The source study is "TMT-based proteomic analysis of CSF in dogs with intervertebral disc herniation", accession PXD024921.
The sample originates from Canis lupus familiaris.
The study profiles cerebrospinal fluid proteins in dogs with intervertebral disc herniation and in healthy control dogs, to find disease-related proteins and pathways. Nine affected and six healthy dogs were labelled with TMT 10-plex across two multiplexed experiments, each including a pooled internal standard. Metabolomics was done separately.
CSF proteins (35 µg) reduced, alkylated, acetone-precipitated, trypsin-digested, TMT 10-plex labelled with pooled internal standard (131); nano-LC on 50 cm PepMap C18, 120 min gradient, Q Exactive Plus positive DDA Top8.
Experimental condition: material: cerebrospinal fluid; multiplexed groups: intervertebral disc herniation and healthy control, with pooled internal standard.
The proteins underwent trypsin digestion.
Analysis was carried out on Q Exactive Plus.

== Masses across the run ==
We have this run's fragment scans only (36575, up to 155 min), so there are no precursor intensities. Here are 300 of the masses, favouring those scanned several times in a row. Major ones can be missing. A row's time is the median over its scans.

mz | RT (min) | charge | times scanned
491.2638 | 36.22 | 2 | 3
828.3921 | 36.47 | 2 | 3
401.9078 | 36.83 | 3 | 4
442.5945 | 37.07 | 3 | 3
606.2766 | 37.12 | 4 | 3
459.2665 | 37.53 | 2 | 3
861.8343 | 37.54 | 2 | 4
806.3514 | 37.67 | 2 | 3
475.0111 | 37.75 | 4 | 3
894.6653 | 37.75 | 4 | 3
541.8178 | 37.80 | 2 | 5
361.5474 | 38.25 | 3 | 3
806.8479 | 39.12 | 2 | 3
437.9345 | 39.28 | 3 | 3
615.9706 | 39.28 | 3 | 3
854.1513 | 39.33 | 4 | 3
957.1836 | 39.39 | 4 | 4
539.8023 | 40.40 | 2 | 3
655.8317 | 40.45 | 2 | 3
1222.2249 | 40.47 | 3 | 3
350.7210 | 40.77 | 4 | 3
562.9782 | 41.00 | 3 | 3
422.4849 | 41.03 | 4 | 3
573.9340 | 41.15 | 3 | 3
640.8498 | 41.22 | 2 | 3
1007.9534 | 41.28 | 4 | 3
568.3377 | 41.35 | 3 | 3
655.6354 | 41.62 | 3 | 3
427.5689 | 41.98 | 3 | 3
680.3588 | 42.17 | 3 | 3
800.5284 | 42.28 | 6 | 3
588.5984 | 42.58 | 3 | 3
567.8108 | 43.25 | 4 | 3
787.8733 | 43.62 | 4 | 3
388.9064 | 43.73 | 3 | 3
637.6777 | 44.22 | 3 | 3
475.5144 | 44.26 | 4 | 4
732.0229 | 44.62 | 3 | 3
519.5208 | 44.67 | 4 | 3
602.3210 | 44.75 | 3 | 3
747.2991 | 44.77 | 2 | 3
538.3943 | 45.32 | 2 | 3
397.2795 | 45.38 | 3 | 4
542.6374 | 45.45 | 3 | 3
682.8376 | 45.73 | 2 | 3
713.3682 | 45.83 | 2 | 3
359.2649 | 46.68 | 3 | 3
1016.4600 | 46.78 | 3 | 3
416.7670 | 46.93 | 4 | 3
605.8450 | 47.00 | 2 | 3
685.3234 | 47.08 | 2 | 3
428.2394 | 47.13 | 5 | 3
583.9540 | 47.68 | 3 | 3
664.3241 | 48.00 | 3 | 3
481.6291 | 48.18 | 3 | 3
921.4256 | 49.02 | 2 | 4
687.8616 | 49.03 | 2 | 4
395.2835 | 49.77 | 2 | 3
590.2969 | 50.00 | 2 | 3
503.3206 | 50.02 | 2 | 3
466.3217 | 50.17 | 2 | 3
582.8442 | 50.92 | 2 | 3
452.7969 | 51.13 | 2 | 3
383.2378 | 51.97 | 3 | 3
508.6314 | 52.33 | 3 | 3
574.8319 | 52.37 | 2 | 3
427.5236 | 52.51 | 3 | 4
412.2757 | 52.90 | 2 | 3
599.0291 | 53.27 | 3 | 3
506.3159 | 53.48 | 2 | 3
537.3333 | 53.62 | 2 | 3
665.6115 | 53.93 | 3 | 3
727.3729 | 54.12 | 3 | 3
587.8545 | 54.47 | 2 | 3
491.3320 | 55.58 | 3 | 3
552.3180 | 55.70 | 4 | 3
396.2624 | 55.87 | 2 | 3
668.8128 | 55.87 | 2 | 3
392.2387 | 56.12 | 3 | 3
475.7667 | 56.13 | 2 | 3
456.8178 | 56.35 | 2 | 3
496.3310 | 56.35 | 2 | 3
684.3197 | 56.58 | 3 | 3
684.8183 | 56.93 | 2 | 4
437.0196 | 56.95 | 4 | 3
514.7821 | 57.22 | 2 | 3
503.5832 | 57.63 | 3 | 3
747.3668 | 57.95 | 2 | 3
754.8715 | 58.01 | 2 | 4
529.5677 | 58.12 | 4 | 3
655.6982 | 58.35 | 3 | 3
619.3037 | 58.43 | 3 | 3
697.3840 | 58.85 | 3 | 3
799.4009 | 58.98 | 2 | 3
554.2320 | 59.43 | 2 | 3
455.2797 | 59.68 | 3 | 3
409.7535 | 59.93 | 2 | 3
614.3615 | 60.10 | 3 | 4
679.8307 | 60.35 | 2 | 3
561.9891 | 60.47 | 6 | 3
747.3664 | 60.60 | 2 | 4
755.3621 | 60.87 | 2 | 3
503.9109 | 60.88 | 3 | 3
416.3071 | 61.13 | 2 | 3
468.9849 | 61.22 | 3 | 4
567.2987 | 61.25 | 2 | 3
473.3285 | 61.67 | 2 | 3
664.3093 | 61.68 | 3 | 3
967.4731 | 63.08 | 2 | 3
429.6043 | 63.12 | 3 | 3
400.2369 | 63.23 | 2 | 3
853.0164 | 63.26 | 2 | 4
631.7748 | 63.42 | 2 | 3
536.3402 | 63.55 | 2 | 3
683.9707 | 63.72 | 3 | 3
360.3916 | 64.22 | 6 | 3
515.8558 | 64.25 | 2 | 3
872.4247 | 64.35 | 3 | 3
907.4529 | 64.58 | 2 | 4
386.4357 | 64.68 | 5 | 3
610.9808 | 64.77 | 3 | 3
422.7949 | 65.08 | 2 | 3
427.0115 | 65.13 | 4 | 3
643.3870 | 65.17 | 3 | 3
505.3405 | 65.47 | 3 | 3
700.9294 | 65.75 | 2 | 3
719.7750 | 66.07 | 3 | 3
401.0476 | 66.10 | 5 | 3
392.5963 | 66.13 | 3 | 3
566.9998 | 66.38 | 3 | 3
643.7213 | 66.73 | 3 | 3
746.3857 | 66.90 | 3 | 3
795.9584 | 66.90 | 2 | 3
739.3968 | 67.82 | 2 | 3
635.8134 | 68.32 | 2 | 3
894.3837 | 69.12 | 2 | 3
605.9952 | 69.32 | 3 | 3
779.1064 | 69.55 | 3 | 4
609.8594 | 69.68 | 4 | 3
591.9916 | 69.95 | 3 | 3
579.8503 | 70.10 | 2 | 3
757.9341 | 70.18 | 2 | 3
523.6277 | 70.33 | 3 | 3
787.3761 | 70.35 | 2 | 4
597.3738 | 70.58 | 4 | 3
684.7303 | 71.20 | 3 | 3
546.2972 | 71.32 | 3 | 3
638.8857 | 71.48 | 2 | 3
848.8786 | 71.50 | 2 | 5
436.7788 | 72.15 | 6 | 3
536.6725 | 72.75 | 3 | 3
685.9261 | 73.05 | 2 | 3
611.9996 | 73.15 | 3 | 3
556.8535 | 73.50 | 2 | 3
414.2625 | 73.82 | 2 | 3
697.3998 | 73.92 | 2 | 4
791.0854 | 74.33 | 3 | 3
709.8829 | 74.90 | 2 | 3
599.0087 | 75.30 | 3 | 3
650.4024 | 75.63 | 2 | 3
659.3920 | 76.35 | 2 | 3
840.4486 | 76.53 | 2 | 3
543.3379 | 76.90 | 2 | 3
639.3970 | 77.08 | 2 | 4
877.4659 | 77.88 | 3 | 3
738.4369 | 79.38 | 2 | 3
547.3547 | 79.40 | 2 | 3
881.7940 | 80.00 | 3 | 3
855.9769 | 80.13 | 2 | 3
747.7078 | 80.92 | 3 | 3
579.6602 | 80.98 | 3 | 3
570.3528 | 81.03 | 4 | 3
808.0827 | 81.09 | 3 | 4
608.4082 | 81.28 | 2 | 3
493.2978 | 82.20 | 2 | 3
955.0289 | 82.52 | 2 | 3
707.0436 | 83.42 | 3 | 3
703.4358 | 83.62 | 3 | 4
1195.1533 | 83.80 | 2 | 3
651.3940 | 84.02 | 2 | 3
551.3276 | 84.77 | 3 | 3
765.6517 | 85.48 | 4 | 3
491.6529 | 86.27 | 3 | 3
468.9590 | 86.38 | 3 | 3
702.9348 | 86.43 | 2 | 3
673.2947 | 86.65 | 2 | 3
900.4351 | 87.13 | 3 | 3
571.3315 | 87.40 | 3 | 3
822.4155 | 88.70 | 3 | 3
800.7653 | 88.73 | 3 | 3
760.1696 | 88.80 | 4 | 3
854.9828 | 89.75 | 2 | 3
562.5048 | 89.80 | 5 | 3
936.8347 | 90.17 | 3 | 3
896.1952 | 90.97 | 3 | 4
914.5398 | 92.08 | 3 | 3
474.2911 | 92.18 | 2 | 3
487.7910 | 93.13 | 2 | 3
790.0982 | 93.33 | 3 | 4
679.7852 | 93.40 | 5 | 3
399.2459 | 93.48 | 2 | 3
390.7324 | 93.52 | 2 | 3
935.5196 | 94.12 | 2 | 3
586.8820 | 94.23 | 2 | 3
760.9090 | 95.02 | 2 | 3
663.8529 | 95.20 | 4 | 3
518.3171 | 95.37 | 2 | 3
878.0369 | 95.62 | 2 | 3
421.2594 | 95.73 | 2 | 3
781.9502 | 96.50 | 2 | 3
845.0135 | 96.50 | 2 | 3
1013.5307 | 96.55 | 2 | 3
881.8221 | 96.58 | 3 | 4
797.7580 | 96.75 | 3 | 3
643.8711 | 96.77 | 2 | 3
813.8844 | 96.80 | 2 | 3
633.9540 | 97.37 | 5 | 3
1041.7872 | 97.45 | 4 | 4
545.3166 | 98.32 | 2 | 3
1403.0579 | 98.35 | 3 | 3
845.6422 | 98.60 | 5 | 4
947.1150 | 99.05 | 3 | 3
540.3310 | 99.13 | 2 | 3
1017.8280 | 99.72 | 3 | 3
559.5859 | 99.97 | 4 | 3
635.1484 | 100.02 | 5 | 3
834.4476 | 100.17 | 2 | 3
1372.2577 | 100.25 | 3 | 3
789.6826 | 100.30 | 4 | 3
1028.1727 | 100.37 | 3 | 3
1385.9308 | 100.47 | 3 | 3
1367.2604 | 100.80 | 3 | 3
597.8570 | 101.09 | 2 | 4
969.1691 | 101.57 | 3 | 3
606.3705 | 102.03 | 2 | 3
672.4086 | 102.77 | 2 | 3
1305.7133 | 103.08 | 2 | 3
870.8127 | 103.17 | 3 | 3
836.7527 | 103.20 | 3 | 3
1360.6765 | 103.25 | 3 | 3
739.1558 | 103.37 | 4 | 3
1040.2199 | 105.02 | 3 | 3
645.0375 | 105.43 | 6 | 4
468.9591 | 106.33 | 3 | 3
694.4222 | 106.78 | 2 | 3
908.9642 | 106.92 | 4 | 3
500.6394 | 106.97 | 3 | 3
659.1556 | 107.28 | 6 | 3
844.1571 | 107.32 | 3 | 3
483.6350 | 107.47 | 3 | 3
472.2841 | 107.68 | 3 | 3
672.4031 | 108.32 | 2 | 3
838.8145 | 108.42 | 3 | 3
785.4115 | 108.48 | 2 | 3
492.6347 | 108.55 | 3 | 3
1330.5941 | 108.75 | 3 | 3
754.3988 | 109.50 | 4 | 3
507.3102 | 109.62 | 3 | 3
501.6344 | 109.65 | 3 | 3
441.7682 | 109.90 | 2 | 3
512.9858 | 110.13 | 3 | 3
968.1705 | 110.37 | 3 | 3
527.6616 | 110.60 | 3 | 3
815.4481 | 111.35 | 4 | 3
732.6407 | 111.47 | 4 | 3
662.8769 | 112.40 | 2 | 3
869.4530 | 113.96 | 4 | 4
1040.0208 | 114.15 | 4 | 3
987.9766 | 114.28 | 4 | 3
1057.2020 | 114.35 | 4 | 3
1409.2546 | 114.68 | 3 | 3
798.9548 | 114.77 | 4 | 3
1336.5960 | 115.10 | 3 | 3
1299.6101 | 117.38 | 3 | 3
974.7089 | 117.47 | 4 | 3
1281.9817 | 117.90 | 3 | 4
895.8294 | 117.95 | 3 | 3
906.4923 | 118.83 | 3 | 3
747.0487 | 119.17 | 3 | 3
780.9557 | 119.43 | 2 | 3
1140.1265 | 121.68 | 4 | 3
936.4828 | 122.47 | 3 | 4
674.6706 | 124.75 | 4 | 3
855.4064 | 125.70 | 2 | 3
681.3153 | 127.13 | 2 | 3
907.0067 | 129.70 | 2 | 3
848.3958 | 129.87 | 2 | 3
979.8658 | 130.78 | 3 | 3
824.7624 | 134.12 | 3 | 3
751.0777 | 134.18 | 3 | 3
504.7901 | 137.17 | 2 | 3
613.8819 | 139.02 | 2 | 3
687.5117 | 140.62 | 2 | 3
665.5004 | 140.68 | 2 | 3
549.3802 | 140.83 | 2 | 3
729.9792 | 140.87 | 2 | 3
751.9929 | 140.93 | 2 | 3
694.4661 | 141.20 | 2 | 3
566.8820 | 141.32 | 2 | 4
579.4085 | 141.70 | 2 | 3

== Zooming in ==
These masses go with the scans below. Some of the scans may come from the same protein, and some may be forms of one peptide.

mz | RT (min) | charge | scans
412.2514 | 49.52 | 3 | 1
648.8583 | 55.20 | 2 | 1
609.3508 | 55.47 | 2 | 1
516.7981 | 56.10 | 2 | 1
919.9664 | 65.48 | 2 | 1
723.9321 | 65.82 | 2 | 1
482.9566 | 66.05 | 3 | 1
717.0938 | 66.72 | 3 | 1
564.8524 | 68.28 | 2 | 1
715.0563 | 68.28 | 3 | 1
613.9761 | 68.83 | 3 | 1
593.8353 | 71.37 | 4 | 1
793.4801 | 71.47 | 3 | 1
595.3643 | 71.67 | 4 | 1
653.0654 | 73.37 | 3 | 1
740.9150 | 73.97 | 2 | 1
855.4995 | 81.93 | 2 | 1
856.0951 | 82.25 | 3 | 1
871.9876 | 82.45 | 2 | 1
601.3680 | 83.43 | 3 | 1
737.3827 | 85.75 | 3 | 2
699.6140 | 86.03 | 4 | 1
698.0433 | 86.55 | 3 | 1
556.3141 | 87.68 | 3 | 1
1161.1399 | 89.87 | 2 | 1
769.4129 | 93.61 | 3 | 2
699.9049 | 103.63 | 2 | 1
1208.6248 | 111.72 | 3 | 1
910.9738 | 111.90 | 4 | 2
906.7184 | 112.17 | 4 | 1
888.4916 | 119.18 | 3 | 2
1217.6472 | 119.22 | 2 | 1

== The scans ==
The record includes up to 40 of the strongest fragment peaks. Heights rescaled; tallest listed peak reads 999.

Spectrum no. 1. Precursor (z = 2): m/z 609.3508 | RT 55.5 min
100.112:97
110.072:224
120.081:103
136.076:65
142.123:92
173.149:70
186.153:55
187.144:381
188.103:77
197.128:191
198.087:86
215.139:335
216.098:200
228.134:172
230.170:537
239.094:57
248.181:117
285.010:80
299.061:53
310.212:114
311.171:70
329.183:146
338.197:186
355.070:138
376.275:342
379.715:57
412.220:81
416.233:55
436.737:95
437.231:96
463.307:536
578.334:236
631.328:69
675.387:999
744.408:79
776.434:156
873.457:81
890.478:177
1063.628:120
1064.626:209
Candidate peptides:
1) LTINTPDSK[+229.1629]: 0.99
Peak annotations: 187.144 is a2, 188.103 is NT-28 internal, 197.128 is b2-18, 198.087 is NT-18 internal, 215.139 is b2, 216.098 is NT internal, 228.134 is IN internal, 230.170 is intact tag, 310.212 is b3-18, 311.171 is TIN-18 internal, 329.183 is TIN internal, 338.197 is y4^2, 376.275 is y1, 379.715 is y5-18^2, 436.737 is y6-18^2, 437.231 is y6-17^2, 463.307 is y2, 578.334 is y3, 675.387 is y4, 776.434 is y5, 873.457 is y6-17, 890.478 is y6

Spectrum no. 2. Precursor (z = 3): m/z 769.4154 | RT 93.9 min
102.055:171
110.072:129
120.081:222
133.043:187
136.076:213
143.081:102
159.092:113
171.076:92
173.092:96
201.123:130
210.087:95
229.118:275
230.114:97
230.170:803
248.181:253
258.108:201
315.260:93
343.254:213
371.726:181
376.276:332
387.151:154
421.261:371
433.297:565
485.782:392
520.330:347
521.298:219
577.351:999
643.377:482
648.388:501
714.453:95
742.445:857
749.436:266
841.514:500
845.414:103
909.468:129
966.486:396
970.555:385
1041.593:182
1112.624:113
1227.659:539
Candidate peptides:
1) [+229.1629]-IWNVVEAADIGC[+57.0215]TAGSGK[+229.1629]: 0.99
Peak annotations: 102.055 is immonium E, 133.043 is immonium C(cam), 143.081 is AA internal, 159.092 is immonium W, 173.092 is TA internal, 201.123 is VE-28 internal, 229.118 is VE internal, 230.114 is TAG internal, 230.170 is intact tag, 258.108 is AAD internal, 315.260 is a1, 343.254 is b1, 376.276 is y1, 387.151 is EAAD internal, 433.297 is y2, 520.330 is y3, 577.351 is y4, 643.377 is b3, 648.388 is y5, 714.453 is a4, 742.445 is b4, 749.436 is y6, 841.514 is b5, 909.468 is y7, 966.486 is y8, 970.555 is b6, 1041.593 is b7, 1112.624 is b8, 1227.659 is b9

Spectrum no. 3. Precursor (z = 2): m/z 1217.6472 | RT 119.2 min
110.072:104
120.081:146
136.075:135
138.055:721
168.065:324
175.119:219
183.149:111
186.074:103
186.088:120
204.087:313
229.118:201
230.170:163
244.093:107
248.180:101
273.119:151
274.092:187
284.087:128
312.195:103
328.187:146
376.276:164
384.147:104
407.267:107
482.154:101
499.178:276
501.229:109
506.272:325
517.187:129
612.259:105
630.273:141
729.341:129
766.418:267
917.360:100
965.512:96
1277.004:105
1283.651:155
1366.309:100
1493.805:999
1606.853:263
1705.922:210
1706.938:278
Candidate peptides:
1) ESGQDLVVLPLTITSDFIPSFR: 0.90
Peak annotations: 120.081 is immonium F, 175.119 is y1, 186.088 is GQ internal, 229.118 is DL internal, 244.093 is QD internal, 273.119 is SGQ internal, 328.187 is DLV internal, 384.147 is b4-18, 499.178 is b5-18, 506.272 is y4, 517.187 is b5, 612.259 is b6-18, 630.273 is b6, 729.341 is b7, 766.418 is y6, 1283.651 is y11, 1493.805 is y13, 1606.853 is y14, 1705.922 is y15, 1706.938 is y15+i

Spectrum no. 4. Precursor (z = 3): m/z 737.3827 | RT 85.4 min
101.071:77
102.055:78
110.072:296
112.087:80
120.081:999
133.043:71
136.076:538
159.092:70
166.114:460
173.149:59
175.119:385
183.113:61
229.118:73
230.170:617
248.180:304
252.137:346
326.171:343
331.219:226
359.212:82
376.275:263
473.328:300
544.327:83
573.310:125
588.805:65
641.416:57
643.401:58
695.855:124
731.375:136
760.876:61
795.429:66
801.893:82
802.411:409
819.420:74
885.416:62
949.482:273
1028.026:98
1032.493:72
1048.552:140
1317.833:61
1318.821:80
Candidate peptides:
1) [+229.1629]-EVDGTAFVIFGVQDGDRR: 0.99
Peak annotations: 101.071 is immonium Q, 102.055 is immonium E, 112.087 is immonium R-17, 120.081 is immonium F, 166.114 is y2^2, 175.119 is y1, 230.170 is intact tag, 252.137 is y4^2, 331.219 is y2, 359.212 is b1, 573.310 is b3, 731.375 is b5, 802.411 is b6, 819.420 is y15^2, 885.416 is y8-17, 949.482 is b7, 1032.493 is y9-17, 1048.552 is b8

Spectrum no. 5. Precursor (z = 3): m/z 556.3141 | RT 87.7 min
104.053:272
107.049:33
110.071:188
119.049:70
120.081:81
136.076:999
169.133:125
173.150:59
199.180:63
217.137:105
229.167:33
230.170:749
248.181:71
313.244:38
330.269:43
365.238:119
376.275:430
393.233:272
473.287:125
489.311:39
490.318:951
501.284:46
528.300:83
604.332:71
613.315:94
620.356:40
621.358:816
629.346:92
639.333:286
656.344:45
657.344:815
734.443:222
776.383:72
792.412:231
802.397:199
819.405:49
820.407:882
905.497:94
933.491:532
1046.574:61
Candidate peptides:
1) [+229.1629]-YYTYLIMNK[+229.1629]: 0.99
Peak annotations: 104.053 is immonium M, 136.076 is immonium Y, 230.170 is intact tag, 365.238 is a1, 376.275 is y1, 393.233 is b1, 473.287 is y2-17, 490.318 is y2, 528.300 is a2, 604.332 is y3-17, 621.358 is y3, 629.346 is a3, 639.333 is b3-18, 657.344 is b3, 734.443 is y4, 792.412 is a4, 802.397 is b4-18, 820.407 is b4, 905.497 is a5, 933.491 is b5, 1046.574 is b6

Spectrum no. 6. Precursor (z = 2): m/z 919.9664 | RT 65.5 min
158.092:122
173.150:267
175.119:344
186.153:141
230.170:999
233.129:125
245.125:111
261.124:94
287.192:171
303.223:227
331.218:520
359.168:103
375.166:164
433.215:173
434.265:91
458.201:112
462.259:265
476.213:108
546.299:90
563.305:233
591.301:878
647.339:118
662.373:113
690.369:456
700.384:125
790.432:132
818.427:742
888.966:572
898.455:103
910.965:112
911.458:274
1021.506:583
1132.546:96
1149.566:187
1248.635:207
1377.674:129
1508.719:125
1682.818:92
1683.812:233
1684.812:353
Candidate peptides:
1) [+229.1629]-TMEVQPYNTIGNSR: 0.99
Peak annotations: 158.092 is y1-17, 175.119 is y1, 230.170 is intact tag, 233.129 is PY-28 internal, 245.125 is y2-17, 261.124 is PY internal, 303.223 is a1, 331.218 is b1, 359.168 is y3-17, 375.166 is PYN internal, 433.215 is y4, 434.265 is a2, 462.259 is b2, 476.213 is PYNT internal, 546.299 is y5, 563.305 is a3, 591.301 is b3, 662.373 is a4, 690.369 is b4, 790.432 is a5, 818.427 is b5, 898.455 is b6-17, 910.965 is p-18^2, 911.458 is p-17^2, 1021.506 is y9, 1132.546 is y10-17, 1149.566 is y10, 1248.635 is y11, 1377.674 is y12, 1508.719 is y13

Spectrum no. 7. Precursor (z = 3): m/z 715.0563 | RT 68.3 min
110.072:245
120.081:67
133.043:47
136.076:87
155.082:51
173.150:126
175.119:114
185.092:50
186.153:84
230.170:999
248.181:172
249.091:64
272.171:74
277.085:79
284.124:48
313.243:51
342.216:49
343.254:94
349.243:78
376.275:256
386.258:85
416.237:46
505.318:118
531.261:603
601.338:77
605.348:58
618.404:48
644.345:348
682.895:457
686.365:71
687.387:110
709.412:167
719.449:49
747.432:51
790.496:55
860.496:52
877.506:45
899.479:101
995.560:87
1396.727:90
Candidate peptides:
1) M[+15.9949]ELK[+229.1629]PGETLNVNFHLR: 0.75
Peak annotations: 110.072 is immonium H, 120.081 is immonium F, 175.119 is y1, 230.170 is intact tag, 249.091 is a2, 277.085 is b2, 686.365 is y5, 747.432 is b4, 877.506 is y13^2, 899.479 is y7, 995.560 is y8-17, 1396.727 is y12

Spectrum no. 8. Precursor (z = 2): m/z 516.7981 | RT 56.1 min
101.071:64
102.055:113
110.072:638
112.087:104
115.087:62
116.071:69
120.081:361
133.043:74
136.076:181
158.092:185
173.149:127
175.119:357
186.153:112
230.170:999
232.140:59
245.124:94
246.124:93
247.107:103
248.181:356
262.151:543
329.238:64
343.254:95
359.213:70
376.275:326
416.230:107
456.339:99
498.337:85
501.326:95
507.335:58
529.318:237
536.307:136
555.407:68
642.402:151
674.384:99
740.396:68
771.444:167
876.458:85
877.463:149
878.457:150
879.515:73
Candidate peptides:
1) [+229.1629]-EGILESR: 0.99
Peak annotations: 102.055 is immonium E, 112.087 is immonium R-17, 158.092 is y1-17, 175.119 is y1, 230.170 is intact tag, 245.124 is y2-17, 262.151 is y2, 359.213 is b1, 416.230 is b2, 501.326 is a3, 529.318 is b3, 642.402 is b4, 674.384 is y6, 771.444 is b5

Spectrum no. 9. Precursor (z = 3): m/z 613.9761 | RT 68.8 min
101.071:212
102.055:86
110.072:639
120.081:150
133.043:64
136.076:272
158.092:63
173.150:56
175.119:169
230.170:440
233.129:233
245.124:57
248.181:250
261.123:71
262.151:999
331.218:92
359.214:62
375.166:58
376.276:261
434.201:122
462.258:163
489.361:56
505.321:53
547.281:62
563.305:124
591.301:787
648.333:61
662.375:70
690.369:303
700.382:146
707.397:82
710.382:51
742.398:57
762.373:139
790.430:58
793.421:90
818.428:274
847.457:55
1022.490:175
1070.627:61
Compared with scan 6, this peptide measures about 0.99 Da heavier. Shared peaks include that scan's b1, b2, b3, b4, b5 and y1. Shifted by that mass: scan 6's y4 to 434.201, y5 to 547.281, y9 to 1022.490.
Candidate peptides:
1) [+229.1629]-TMEVQPYNTIGN[+0.9840]SR: 0.99
Peak annotations: 101.071 is immonium Q, 102.055 is immonium E, 136.076 is immonium Y, 158.092 is y1-17, 175.119 is y1, 230.170 is intact tag, 233.129 is PY-28 internal, 245.124 is y2-17, 261.123 is PY internal, 262.151 is y2, 331.218 is b1, 375.166 is PYN internal, 434.201 is y4, 462.258 is b2, 547.281 is y5, 563.305 is a3, 591.301 is b3, 648.333 is y6, 662.375 is a4, 690.369 is b4, 762.373 is y7, 790.430 is a5, 818.428 is b5, 1022.490 is y9

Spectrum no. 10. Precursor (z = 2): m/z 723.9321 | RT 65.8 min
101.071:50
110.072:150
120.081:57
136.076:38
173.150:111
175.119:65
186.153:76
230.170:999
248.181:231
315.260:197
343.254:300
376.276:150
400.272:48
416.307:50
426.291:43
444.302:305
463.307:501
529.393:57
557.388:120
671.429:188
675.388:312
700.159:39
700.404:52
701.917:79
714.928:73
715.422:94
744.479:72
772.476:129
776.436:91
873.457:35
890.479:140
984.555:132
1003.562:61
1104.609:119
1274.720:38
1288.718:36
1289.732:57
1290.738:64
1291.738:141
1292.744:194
Against scan 1, the neutral mass is about 229.16 Da heavier. Recurring here: that scan's y1, y2, y4, y5 and y6. Moved by the same mass: that scan's b2 to 444.302.
Candidate peptides:
1) [+229.1629]-LTINTPDSK[+229.1629]: 0.99
Peak annotations: 230.170 is intact tag, 315.260 is a1, 343.254 is b1, 376.276 is y1, 416.307 is a2, 426.291 is b2-18, 444.302 is b2, 463.307 is y2, 529.393 is a3, 557.388 is b3, 671.429 is b4, 675.388 is y4, 714.928 is p-18^2, 715.422 is p-17^2, 744.479 is a5, 772.476 is b5, 776.436 is y5, 873.457 is y6-17, 890.479 is y6, 984.555 is b7, 1003.562 is y7, 1104.609 is y8

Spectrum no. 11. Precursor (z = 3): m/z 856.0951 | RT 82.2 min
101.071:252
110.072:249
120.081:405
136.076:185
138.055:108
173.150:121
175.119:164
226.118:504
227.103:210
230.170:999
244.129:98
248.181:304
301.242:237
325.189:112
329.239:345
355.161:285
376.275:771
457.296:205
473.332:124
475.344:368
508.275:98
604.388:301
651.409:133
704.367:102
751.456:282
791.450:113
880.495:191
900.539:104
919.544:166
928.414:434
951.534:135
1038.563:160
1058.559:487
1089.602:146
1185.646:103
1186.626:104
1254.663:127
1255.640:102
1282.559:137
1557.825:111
Candidate peptides:
1) IQAHYEDAPEQVFSAEFEVK[+229.1629]: 0.99
Peak annotations: 101.071 is immonium Q, 110.072 is immonium H, 120.081 is immonium F, 136.076 is immonium Y, 230.170 is intact tag, 355.161 is PEQ internal, 376.275 is y1, 475.344 is y2, 604.388 is y3, 751.456 is y4, 880.495 is y5, 928.414 is b8, 951.534 is y6, 1038.563 is y7, 1185.646 is y8, 1282.559 is b11

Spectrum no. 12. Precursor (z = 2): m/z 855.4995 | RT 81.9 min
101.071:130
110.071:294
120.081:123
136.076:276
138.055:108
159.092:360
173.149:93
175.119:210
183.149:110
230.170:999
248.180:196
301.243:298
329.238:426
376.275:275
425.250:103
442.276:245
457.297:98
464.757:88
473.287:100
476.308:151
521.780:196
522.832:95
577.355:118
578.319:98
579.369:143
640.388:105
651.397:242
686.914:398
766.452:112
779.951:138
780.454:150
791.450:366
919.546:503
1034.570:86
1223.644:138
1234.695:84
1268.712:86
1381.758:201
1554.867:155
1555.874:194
Candidate peptides:
1) [+229.1629]-VFTVDHNLLPIGR: 0.99
Peak annotations: 110.071 is immonium H, 120.081 is immonium F, 175.119 is y1, 230.170 is intact tag, 301.243 is a1, 329.238 is b1, 425.250 is y4-17, 442.276 is y4, 464.757 is b6^2, 476.308 is b2, 521.780 is b7^2, 577.355 is b3, 578.319 is b8^2, 791.450 is b5, 919.546 is y8, 1034.570 is y9, 1234.695 is y11, 1268.712 is b9, 1381.758 is y12

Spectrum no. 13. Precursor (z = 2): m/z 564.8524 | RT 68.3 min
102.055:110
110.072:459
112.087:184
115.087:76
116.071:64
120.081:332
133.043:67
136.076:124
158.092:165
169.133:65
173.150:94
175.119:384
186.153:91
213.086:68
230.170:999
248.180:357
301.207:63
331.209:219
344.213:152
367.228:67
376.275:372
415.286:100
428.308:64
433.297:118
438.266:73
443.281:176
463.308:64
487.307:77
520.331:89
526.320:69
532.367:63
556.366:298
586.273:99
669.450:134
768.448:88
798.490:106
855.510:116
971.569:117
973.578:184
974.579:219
Candidate peptides:
1) [+229.1629]-NVLLEGVR: 0.99
Peak annotations: 102.055 is immonium E, 112.087 is immonium R-17, 158.092 is y1-17, 175.119 is y1, 230.170 is intact tag, 331.209 is y3, 344.213 is b1, 415.286 is a2, 443.281 is b2, 556.366 is b3, 669.450 is b4, 798.490 is b5, 855.510 is b6

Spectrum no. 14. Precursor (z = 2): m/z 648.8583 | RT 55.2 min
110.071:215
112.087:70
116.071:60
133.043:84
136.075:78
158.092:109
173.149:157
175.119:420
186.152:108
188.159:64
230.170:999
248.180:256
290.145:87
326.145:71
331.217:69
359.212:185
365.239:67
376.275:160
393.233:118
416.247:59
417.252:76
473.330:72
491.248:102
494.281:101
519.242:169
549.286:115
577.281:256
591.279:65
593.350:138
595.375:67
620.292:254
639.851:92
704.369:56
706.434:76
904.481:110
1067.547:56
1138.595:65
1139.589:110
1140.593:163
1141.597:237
Candidate peptides:
1) [+229.1629]-YTVIGSSGQR: 0.99
Peak annotations: 112.087 is immonium R-17, 136.075 is immonium Y, 158.092 is y1-17, 175.119 is y1, 230.170 is intact tag, 365.239 is a1, 393.233 is b1, 494.281 is b2, 591.279 is y6, 593.350 is b3, 639.851 is p-18^2, 704.369 is y7, 706.434 is b4, 904.481 is y9

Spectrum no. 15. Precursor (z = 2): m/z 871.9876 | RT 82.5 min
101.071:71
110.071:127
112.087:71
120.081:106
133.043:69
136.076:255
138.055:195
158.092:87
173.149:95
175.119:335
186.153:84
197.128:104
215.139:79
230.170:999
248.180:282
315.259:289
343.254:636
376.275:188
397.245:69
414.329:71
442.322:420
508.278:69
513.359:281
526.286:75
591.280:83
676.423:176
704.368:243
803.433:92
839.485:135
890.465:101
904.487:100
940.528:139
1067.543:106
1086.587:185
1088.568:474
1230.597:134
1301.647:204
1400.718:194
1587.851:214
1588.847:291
Compared with scan 14, this peptide measures about 446.26 Da heavier. Recurring here: that scan's y1, y6, y7 and y9. Shifted by that mass: scan 14's b1 to 839.485 (b5 here), b2 to 940.528 (b6 here).
Candidate peptides:
1) [+229.1629]-LVAYYTVIGSSGQR: 0.99
Peak annotations: 101.071 is immonium Q, 112.087 is immonium R-17, 136.076 is immonium Y, 158.092 is y1-17, 175.119 is y1, 230.170 is intact tag, 315.259 is a1, 343.254 is b1, 414.329 is a2, 442.322 is b2, 513.359 is b3, 591.280 is y6, 676.423 is b4, 704.368 is y7, 803.433 is y8, 839.485 is b5, 904.487 is y9, 940.528 is b6, 1067.543 is y10, 1301.647 is y12, 1400.718 is y13

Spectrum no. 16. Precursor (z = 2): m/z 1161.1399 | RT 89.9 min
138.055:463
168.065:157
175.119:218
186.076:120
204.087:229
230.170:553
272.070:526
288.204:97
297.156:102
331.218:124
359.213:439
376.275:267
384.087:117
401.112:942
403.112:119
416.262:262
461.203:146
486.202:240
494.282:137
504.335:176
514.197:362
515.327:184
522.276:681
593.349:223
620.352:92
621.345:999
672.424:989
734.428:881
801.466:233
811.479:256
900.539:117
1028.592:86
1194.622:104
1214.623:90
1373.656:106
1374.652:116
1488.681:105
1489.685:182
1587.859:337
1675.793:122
Candidate peptides:
1) [+229.1629]-EYVLPSFEVQVEPAQK[+229.1629]: 0.99
Peak annotations: 230.170 is intact tag, 297.156 is PAQ internal, 331.218 is a1, 359.213 is b1, 376.275 is y1, 461.203 is PSFE internal, 494.282 is a2, 504.335 is y2, 522.276 is b2, 593.349 is a3, 621.345 is b3, 672.424 is y4, 734.428 is b4, 801.466 is y5, 900.539 is y6, 1028.592 is y7, 1194.622 is b8, 1587.859 is y12

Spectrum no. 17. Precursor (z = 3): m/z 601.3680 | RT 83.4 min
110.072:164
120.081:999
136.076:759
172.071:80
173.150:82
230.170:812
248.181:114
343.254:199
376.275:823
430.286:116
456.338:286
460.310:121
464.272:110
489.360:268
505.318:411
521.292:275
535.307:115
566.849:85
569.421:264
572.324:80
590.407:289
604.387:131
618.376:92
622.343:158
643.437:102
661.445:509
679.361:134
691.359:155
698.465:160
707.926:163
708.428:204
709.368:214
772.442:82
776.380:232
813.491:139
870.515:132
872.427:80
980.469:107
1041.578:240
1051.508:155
Candidate peptides:
1) [+229.1629]-ILIEDGNGVATLK[+229.1629] with an M+1 precursor: 0.99
Peak annotations: 230.170 is intact tag, 343.254 is b1, 376.275 is y1, 456.338 is b2, 489.360 is y2, 569.421 is b3, 590.407 is y3, 643.437 is y4-18, 661.445 is y4, 698.465 is b4, 813.491 is b5, 870.515 is b6, 1041.578 is b8

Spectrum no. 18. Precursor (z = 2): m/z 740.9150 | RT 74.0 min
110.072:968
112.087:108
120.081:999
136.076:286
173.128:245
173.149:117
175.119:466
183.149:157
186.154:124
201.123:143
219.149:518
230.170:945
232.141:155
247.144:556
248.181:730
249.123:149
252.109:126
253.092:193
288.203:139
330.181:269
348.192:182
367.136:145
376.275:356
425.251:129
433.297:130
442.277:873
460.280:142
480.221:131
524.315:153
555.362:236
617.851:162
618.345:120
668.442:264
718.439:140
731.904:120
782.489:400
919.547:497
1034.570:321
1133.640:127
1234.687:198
Relative to scan 12, this peptide measures about 229.17 Da lighter. Shared peaks include that scan's y1, y4, y8, y9 and y11. Shifted by that mass: that scan's b2 to 247.144, b3 to 348.192.
Candidate peptides:
1) VFTVDHNLLPIGR: 0.99
Peak annotations: 110.072 is immonium H, 112.087 is immonium R-17, 120.081 is immonium F, 173.128 is TV-28 internal, 175.119 is y1, 201.123 is TV internal, 219.149 is a2, 232.141 is y2, 247.144 is b2, 249.123 is FT internal, 252.109 is HN internal, 253.092 is DH internal, 330.181 is b3-18, 348.192 is b3, 367.136 is DHN internal, 425.251 is y4-17, 442.277 is y4, 460.280 is y8^2, 480.221 is DHNL internal, 555.362 is y5, 617.851 is y11^2, 668.442 is y6, 731.904 is p-18^2, 782.489 is y7, 919.547 is y8, 1034.570 is y9, 1133.640 is y10, 1234.687 is y11

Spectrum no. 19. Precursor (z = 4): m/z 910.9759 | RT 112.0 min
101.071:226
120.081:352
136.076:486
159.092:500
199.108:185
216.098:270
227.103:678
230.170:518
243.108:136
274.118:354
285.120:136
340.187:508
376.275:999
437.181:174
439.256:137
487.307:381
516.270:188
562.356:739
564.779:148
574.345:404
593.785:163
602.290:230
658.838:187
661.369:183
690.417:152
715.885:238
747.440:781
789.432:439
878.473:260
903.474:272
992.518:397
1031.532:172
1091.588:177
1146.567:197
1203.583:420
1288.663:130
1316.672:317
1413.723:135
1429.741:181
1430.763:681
Candidate peptides:
1) [+229.1629]-GSLSSQNQDGILSQSW[+15.9949]YIPELVNMGQWK[+229.1629] with an M+1 precursor: 0.85
Peak annotations: 101.071 is immonium Q, 136.076 is immonium Y, 159.092 is immonium W, 199.108 is PE-28 internal, 216.098 is SQ internal, 227.103 is PE internal, 230.170 is intact tag, 243.108 is QN internal, 340.187 is IPE internal, 376.275 is y1, 439.256 is PELV internal, 487.307 is b3, 562.356 is y2, 574.345 is b4, 658.838 is y9-17^2, 661.369 is b5, 690.417 is y3, 715.885 is y10^2, 747.440 is y4, 789.432 is b6, 878.473 is y5, 903.474 is b7, 992.518 is y6, 1031.532 is b8, 1091.588 is y7, 1146.567 is b9, 1203.583 is b10, 1288.663 is a11, 1316.672 is b11, 1413.723 is y10-17, 1429.741 is b12, 1430.763 is y10

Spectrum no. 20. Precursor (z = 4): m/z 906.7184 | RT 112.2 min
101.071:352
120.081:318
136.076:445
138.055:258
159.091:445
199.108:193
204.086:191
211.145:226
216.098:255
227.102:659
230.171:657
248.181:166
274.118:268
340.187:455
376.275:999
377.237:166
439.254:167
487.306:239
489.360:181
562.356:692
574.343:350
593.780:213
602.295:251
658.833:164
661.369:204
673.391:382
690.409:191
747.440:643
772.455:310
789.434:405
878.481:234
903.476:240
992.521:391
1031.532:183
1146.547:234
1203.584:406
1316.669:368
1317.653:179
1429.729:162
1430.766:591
Candidate peptides:
1) [+229.1629]-GSLSSQNQDGILSQSWYIPELVNMGQWK[+229.1629]: 0.99
Peak annotations: 101.071 is immonium Q, 136.076 is immonium Y, 159.091 is immonium W, 199.108 is PE-28 internal, 211.145 is IP internal, 216.098 is SQ internal, 227.102 is PE internal, 230.171 is intact tag, 274.118 is SW internal, 340.187 is IPE internal, 376.275 is y1, 439.254 is PELV internal, 487.306 is b3, 562.356 is y2, 574.343 is b4, 661.369 is b5, 673.391 is y3-17, 690.409 is y3, 747.440 is y4, 789.434 is b6, 878.481 is y5, 903.476 is b7, 992.521 is y6, 1031.532 is b8, 1146.547 is b9, 1203.584 is b10, 1316.669 is b11, 1429.729 is b12, 1430.766 is y10

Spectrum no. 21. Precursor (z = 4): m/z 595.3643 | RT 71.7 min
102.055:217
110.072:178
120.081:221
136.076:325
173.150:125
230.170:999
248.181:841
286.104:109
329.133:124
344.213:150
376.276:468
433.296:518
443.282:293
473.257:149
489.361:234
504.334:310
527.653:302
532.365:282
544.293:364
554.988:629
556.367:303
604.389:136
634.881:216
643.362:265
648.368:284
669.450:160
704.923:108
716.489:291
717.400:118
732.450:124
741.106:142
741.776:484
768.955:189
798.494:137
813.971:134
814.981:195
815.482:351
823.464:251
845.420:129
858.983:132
Relative to scan 13, the neutral mass is about 1249.74 Da heavier. Recurring here: scan 13's b1, b2, b3, b4 and b5.
Candidate peptides:
1) [+229.1629]-NVLLEGVRPSRPDALVGK[+229.1629]: 0.99
Peak annotations: 102.055 is immonium E, 230.170 is intact tag, 344.213 is b1, 376.276 is y1, 433.296 is y2, 443.282 is b2, 527.653 is y13^3, 532.365 is y3, 554.988 is b13^3, 556.367 is b3, 634.881 is y10^2, 669.450 is b4, 716.489 is y5, 798.494 is b5, 823.464 is b13-17^2, 858.983 is b14-17^2

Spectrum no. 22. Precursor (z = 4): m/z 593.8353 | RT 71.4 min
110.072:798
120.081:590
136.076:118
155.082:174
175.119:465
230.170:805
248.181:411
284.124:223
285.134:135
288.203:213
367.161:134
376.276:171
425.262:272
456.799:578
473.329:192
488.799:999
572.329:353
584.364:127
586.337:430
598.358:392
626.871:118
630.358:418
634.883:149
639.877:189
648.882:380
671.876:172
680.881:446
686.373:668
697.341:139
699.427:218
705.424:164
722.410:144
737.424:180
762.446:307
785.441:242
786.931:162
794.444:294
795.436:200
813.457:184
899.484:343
Candidate peptides:
1) [+229.1629]-M[+15.9949]ELK[+229.1629]PGETLNVNFHLR: 0.99
Peak annotations: 110.072 is immonium H, 120.081 is immonium F, 155.082 is PG internal, 175.119 is y1, 230.170 is intact tag, 284.124 is PGE internal, 285.134 is FH internal, 288.203 is y2, 425.262 is y3, 488.799 is b4^2, 572.329 is y4, 630.358 is b7^2, 671.876 is b8-18^2, 680.881 is b8^2, 686.373 is y5, 737.424 is b9^2, 785.441 is y6, 794.444 is b10^2, 899.484 is y7

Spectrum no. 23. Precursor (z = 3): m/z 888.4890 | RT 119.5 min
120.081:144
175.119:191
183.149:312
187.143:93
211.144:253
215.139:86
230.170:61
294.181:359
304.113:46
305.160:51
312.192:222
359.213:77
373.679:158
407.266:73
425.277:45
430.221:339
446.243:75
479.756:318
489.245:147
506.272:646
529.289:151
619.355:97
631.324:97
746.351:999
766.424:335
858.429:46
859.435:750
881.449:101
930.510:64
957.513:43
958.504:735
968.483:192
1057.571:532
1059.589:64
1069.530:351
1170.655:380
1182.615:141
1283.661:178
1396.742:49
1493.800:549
Against scan 3, this peptide measures about 229.17 Da heavier. The peaks in common include scan 3's y1, y4, y6, y11 and y13. Shifted by that mass: scan 3's b5 to 746.351, b6 to 859.435, b7 to 958.504.
Candidate peptides:
1) [+229.1629]-ESGQDLVVLPLTITSDFIPSFR: 0.99
Peak annotations: 120.081 is immonium F, 175.119 is y1, 183.149 is LP-28 internal, 187.143 is LT-28 internal, 211.144 is LP internal, 215.139 is LT internal, 230.170 is intact tag, 294.181 is PLT-18 internal, 304.113 is TSD internal, 305.160 is y2-17, 312.192 is PLT internal, 359.213 is b1, 425.277 is LPLT internal, 446.243 is b2, 489.245 is y4-17, 506.272 is y4, 619.355 is y5, 631.324 is b4, 746.351 is b5, 766.424 is y6, 859.435 is b6, 881.449 is y7, 930.510 is a7, 958.504 is b7, 968.483 is y8, 1057.571 is b8, 1069.530 is y9, 1170.655 is b9, 1182.615 is y10, 1283.661 is y11, 1396.742 is y12, 1493.800 is y13

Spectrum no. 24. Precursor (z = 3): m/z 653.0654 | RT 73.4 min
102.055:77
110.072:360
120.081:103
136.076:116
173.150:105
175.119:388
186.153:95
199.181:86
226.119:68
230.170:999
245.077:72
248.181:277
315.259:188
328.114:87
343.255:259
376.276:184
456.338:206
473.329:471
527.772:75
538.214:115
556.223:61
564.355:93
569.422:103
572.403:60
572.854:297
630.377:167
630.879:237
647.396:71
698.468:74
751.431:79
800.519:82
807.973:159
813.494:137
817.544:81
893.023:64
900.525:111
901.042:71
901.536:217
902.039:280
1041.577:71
Candidate peptides:
1) [+229.1629]-ILIEDGNGVATLK[+229.1629]R: 0.99
Peak annotations: 102.055 is immonium E, 175.119 is y1, 230.170 is intact tag, 315.259 is a1, 343.255 is b1, 456.338 is b2, 569.422 is b3, 572.854 is y9^2, 647.396 is p-17^3, 698.468 is b4, 751.431 is y12^2, 800.519 is y5-17, 807.973 is y13^2, 813.494 is b5, 817.544 is y5, 1041.577 is b8

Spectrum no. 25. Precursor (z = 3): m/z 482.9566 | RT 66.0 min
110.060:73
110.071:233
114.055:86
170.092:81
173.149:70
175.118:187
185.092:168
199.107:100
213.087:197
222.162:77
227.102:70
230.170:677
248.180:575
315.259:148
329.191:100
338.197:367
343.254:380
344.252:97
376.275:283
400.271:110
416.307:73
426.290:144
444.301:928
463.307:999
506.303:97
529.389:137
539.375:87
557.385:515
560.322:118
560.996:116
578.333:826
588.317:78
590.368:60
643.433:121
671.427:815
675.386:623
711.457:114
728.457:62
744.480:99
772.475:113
The same neutral mass as scan 10, in a different charge state and at about the same time. The peaks in common include scan 10's b1, b2, b3, b4, b5, y1, y2 and y4.
Candidate peptides:
1) [+229.1629]-LTINTPDSK[+229.1629]: 0.99
Peak annotations: 185.092 is PD-28 internal, 199.107 is TP internal, 213.087 is PD internal, 230.170 is intact tag, 315.259 is a1, 329.191 is y4-18^2, 338.197 is y4^2, 343.254 is b1, 376.275 is y1, 416.307 is a2, 426.290 is b2-18, 444.301 is b2, 463.307 is y2, 529.389 is a3, 539.375 is b3-18, 557.385 is b3, 560.322 is y3-18, 578.333 is y3, 643.433 is a4, 671.427 is b4, 675.386 is y4, 744.480 is a5, 772.475 is b5

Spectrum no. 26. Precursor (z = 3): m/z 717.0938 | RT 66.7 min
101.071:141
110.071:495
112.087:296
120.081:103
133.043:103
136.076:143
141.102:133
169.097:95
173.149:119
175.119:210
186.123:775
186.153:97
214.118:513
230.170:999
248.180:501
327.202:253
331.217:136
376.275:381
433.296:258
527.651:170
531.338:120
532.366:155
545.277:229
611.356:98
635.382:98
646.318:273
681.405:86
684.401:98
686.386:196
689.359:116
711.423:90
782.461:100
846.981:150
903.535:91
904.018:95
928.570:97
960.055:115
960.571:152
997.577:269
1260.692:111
Compared with scan 21, this peptide measures about 229.17 Da lighter. Recurring here: scan 21's y1, y2 and y3. Shifted by that mass: scan 21's b2 to 214.118, b3 to 327.202.
Candidate peptides:
1) NVLLEGVRPSRPDALVGK[+229.1629]: 0.85
Peak annotations: 112.087 is immonium R-17, 186.123 is a2, 214.118 is b2, 230.170 is intact tag, 327.202 is b3, 376.275 is y1, 433.296 is y2, 532.366 is y3, 611.356 is b11^2, 711.423 is p-17^3, 782.461 is y13-17^2, 846.981 is y14-17^2, 928.570 is y7

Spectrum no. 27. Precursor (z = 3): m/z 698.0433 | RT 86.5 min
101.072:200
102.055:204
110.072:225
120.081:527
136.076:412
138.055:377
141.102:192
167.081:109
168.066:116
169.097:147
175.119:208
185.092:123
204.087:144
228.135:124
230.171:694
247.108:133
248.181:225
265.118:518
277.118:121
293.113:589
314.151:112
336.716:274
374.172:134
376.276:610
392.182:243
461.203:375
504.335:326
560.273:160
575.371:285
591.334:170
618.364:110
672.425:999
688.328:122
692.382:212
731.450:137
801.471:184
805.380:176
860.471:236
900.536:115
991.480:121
Against scan 16, the neutral mass is about 229.16 Da lighter. Shared peaks include scan 16's y1, y2, y4, y5 and y6. Shifted by that mass: that scan's b2 to 293.113, b3 to 392.182.
Candidate peptides:
1) EYVLPSFEVQVEPAQK[+229.1629]: 0.99
Peak annotations: 101.072 is immonium Q, 102.055 is a1, 120.081 is immonium F, 136.076 is immonium Y, 141.102 is PA-28 internal, 167.081 is PS-18 internal, 169.097 is PA internal, 185.092 is PS internal, 228.135 is VQ internal, 230.171 is intact tag, 265.118 is a2, 277.118 is FE internal, 293.113 is b2, 336.716 is y4^2, 374.172 is b3-18, 376.276 is y1, 392.182 is b3, 461.203 is PSFE internal, 504.335 is y2, 560.273 is PSFEV internal, 575.371 is y3, 672.425 is y4, 688.328 is PSFEVQ internal, 801.471 is y5, 900.536 is y6

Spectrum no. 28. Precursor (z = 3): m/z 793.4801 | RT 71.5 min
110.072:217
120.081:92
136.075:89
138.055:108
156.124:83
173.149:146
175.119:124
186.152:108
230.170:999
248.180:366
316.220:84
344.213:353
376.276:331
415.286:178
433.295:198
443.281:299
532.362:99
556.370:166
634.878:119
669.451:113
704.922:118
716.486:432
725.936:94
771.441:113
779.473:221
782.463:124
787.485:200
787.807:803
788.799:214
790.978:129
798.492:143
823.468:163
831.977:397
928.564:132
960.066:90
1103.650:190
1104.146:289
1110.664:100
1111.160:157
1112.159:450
The same neutral mass as scan 21, at another charge and at about the same time. Recurring here: that scan's b3, b4, b5, y1, y2, y3, y5 and y10^2.
Candidate peptides:
1) [+229.1629]-NVLLEGVRPSRPDALVGK[+229.1629]: 0.99
Peak annotations: 230.170 is intact tag, 316.220 is a1, 344.213 is b1, 376.276 is y1, 415.286 is a2, 433.295 is y2, 443.281 is b2, 532.362 is y3, 556.370 is b3, 634.878 is y10^2, 669.451 is b4, 716.486 is y5, 725.936 is b11^2, 782.463 is y13-17^2, 787.485 is p-18^3, 787.807 is p-17^3, 790.978 is y13^2, 798.492 is b5, 823.468 is b13-17^2, 831.977 is b13^2, 928.564 is y7, 960.066 is y16-17^2

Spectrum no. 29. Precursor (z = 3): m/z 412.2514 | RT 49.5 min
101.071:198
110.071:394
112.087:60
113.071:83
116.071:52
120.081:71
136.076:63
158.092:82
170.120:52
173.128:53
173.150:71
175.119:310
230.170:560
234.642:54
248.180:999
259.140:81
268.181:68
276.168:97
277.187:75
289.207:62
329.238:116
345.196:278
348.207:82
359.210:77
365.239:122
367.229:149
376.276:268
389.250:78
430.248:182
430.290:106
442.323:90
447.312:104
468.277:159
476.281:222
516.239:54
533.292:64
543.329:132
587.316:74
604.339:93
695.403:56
Candidate peptides:
1) [+229.1629]-ISLSQSLTR with an M+1 precursor: 0.99
Peak annotations: 101.071 is immonium Q, 112.087 is immonium R-17, 158.092 is y1-17, 175.119 is y1, 230.170 is intact tag, 259.140 is y2-17, 276.168 is y2, 389.250 is y3, 430.290 is b2, 476.281 is y4, 587.316 is y5-17, 604.339 is y5

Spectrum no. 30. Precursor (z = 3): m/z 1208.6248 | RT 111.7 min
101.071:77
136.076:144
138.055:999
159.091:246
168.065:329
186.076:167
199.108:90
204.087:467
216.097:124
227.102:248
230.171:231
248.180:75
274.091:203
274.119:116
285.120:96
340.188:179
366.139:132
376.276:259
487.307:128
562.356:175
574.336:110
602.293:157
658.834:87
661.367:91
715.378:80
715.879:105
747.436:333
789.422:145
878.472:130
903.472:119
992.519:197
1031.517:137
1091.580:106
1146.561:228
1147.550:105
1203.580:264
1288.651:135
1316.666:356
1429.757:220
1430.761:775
Same neutral mass as scan 20, at another charge and at about the same time. Recurring here: that scan's b11, b12, y1, y2, y4, y5, y6 and y10.
Candidate peptides:
1) [+229.1629]-GSLSSQNQDGILSQSWYIPELVNMGQWK[+229.1629]: 0.99
Peak annotations: 101.071 is immonium Q, 136.076 is immonium Y, 159.091 is immonium W, 199.108 is PE-28 internal, 216.097 is SQ internal, 227.102 is PE internal, 230.171 is intact tag, 274.119 is SW internal, 340.188 is IPE internal, 376.276 is y1, 487.307 is b3, 562.356 is y2, 574.336 is b4, 658.834 is y9-17^2, 661.367 is b5, 715.879 is y10^2, 747.436 is y4, 789.422 is b6, 878.472 is y5, 903.472 is b7, 992.519 is y6, 1031.517 is b8, 1091.580 is y7, 1146.561 is b9, 1203.580 is b10, 1288.651 is y20-17^2, 1316.666 is b11, 1429.757 is b12, 1430.761 is y10

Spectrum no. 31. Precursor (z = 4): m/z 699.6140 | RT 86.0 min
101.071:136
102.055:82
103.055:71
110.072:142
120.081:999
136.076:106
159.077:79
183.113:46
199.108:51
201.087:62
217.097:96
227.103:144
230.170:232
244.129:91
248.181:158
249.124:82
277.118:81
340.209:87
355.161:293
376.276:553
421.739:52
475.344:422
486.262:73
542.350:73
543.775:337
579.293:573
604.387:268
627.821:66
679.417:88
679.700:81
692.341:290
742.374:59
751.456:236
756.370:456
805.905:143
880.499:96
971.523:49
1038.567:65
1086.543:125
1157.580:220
Relative to scan 11, this peptide measures about 229.16 Da heavier. Recurring here: scan 11's y1, y2, y3, y4, y5 and y7. Moved by the same mass: scan 11's b8 to 1157.580.
Candidate peptides:
1) [+229.1629]-IQAHYEDAPEQVFSAEFEVK[+229.1629]: 0.99
Peak annotations: 101.071 is immonium Q, 102.055 is immonium E, 110.072 is immonium H, 120.081 is immonium F, 136.076 is immonium Y, 159.077 is SA internal, 199.108 is PE-28 internal, 201.087 is AE internal, 227.103 is PE internal, 230.170 is intact tag, 249.124 is EF-28 internal, 277.118 is EF internal, 340.209 is b4^2, 355.161 is PEQ internal, 376.276 is y1, 421.739 is b5^2, 475.344 is y2, 486.262 is b6^2, 542.350 is b3, 543.775 is b7^2, 579.293 is b8^2, 604.387 is y3, 627.821 is b9^2, 692.341 is b10^2, 751.456 is y4, 756.370 is b11^2, 805.905 is b12^2, 880.499 is y5, 971.523 is b6, 1038.567 is y7, 1086.543 is b7, 1157.580 is b8

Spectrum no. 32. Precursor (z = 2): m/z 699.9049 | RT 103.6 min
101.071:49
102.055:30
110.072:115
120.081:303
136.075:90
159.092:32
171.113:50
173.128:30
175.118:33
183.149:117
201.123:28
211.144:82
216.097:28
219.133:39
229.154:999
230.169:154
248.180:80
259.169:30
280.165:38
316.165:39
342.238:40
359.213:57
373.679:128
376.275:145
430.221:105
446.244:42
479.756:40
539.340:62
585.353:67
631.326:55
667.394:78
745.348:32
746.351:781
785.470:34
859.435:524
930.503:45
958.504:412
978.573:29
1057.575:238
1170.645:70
Relative to scan 23, the neutral mass is about 1264.65 Da lighter. Shared peaks include that scan's b1, b2, b4, b5, b6, b7 and b8. Shifted by that mass: scan 23's y13 to 229.154 (y2 here).
Candidate peptides:
1) [+229.1629]-ESGQDLVVLPL: 0.99
Peak annotations: 101.071 is immonium Q, 102.055 is immonium E, 211.144 is y2-18, 229.154 is y2, 230.169 is intact tag, 342.238 is y3, 359.213 is b1, 446.244 is b2, 631.326 is b4, 746.351 is b5, 859.435 is b6, 930.503 is a7, 958.504 is b7, 1057.575 is b8

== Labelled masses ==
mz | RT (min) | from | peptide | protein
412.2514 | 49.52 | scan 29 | [+229.1629]-ISLSQSLTR with an M+1 precursor | Complement C3 (A0A8C0NYP3)
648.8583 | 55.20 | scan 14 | [+229.1629]-YTVIGSSGQR | Complement C3 (A0A8C0NYP3)
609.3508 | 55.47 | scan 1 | LTINTPDSK[+229.1629] | Complement C3 (A0A8C0NYP3)
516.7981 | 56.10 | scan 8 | [+229.1629]-EGILESR | Complement C3 (A0A8C0NYP3)
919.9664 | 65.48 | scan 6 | [+229.1629]-TMEVQPYNTIGNSR | Complement C3 (A0A8C0NYP3)
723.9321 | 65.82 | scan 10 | [+229.1629]-LTINTPDSK[+229.1629] | Complement C3 (A0A8C0NYP3)
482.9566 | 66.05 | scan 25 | [+229.1629]-LTINTPDSK[+229.1629] | Complement C3 (A0A8C0NYP3)
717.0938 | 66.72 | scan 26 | NVLLEGVRPSRPDALVGK[+229.1629] | Complement C3 (A0A8C0NYP3)
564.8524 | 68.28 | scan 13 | [+229.1629]-NVLLEGVR | Complement C3 (A0A8C0NYP3)
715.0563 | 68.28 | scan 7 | M[+15.9949]ELK[+229.1629]PGETLNVNFHLR (uncertain) | Complement C3 (A0A8C0NYP3), if the peptide is right
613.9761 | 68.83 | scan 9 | [+229.1629]-TMEVQPYNTIGN[+0.9840]SR | Complement C3 (A0A8C0NYP3)
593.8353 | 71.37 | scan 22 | [+229.1629]-M[+15.9949]ELK[+229.1629]PGETLNVNFHLR | Complement C3 (A0A8C0NYP3)
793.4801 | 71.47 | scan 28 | [+229.1629]-NVLLEGVRPSRPDALVGK[+229.1629] | Complement C3 (A0A8C0NYP3)
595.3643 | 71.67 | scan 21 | [+229.1629]-NVLLEGVRPSRPDALVGK[+229.1629] | Complement C3 (A0A8C0NYP3)
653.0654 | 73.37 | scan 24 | [+229.1629]-ILIEDGNGVATLK[+229.1629]R | Complement C3 (A0A8C0NYP3)
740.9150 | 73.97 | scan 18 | VFTVDHNLLPIGR | Complement C3 (A0A8C0NYP3)
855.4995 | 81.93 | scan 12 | [+229.1629]-VFTVDHNLLPIGR | Complement C3 (A0A8C0NYP3)
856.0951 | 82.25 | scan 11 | IQAHYEDAPEQVFSAEFEVK[+229.1629] | Complement C3 (A0A8C0NYP3)
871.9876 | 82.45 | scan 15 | [+229.1629]-LVAYYTVIGSSGQR | Complement C3 (A0A8C0NYP3)
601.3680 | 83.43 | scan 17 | [+229.1629]-ILIEDGNGVATLK[+229.1629] with an M+1 precursor | Complement C3 (A0A8C0NYP3)
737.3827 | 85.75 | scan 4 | [+229.1629]-EVDGTAFVIFGVQDGDRR | Complement C3 (A0A8C0NYP3)
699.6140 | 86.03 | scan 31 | [+229.1629]-IQAHYEDAPEQVFSAEFEVK[+229.1629] | Complement C3 (A0A8C0NYP3)
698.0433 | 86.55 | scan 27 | EYVLPSFEVQVEPAQK[+229.1629] | Complement C3 (A0A8C0NYP3)
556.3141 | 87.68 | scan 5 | [+229.1629]-YYTYLIMNK[+229.1629] | Complement C3 (A0A8C0NYP3)
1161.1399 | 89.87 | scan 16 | [+229.1629]-EYVLPSFEVQVEPAQK[+229.1629] | Complement C3 (A0A8C0NYP3)
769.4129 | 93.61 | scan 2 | [+229.1629]-IWNVVEAADIGC[+57.0215]TAGSGK[+229.1629] | Complement C3 (A0A8C0NYP3)
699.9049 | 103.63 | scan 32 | [+229.1629]-ESGQDLVVLPL | Complement C3 (A0A8C0NYP3)
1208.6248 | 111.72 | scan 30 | [+229.1629]-GSLSSQNQDGILSQSWYIPELVNMGQWK[+229.1629] | Complement C3 (A0A8C0NYP3)
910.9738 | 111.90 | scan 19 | [+229.1629]-GSLSSQNQDGILSQSW[+15.9949]YIPELVNMGQWK[+229.1629] with an M+1 precursor | Complement C3 (A0A8C0NYP3)
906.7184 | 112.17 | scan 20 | [+229.1629]-GSLSSQNQDGILSQSWYIPELVNMGQWK[+229.1629] | Complement C3 (A0A8C0NYP3)
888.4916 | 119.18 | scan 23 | [+229.1629]-ESGQDLVVLPLTITSDFIPSFR | Complement C3 (A0A8C0NYP3)
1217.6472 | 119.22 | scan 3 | ESGQDLVVLPLTITSDFIPSFR | Complement C3 (A0A8C0NYP3)

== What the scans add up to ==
- Scans 1, 2, 3, 4, 5, 6, 8, 9, 10, 11, 12, 13, 14, 15, 16, 17, 18, 19, 20, 21, 22, 23, 24, 25, 26, 27, 28, 29, 30, 31 and 32: 20 peptides of Complement C3 (C3, A0A8C0NYP3). These scans cover residues 198-210, 227-290, 313-371, 457-465, 477-483, 488-501, 511-526, 537-545, 557-592 and 664-681 of its 1713 residues. Scan 7 may belong here too.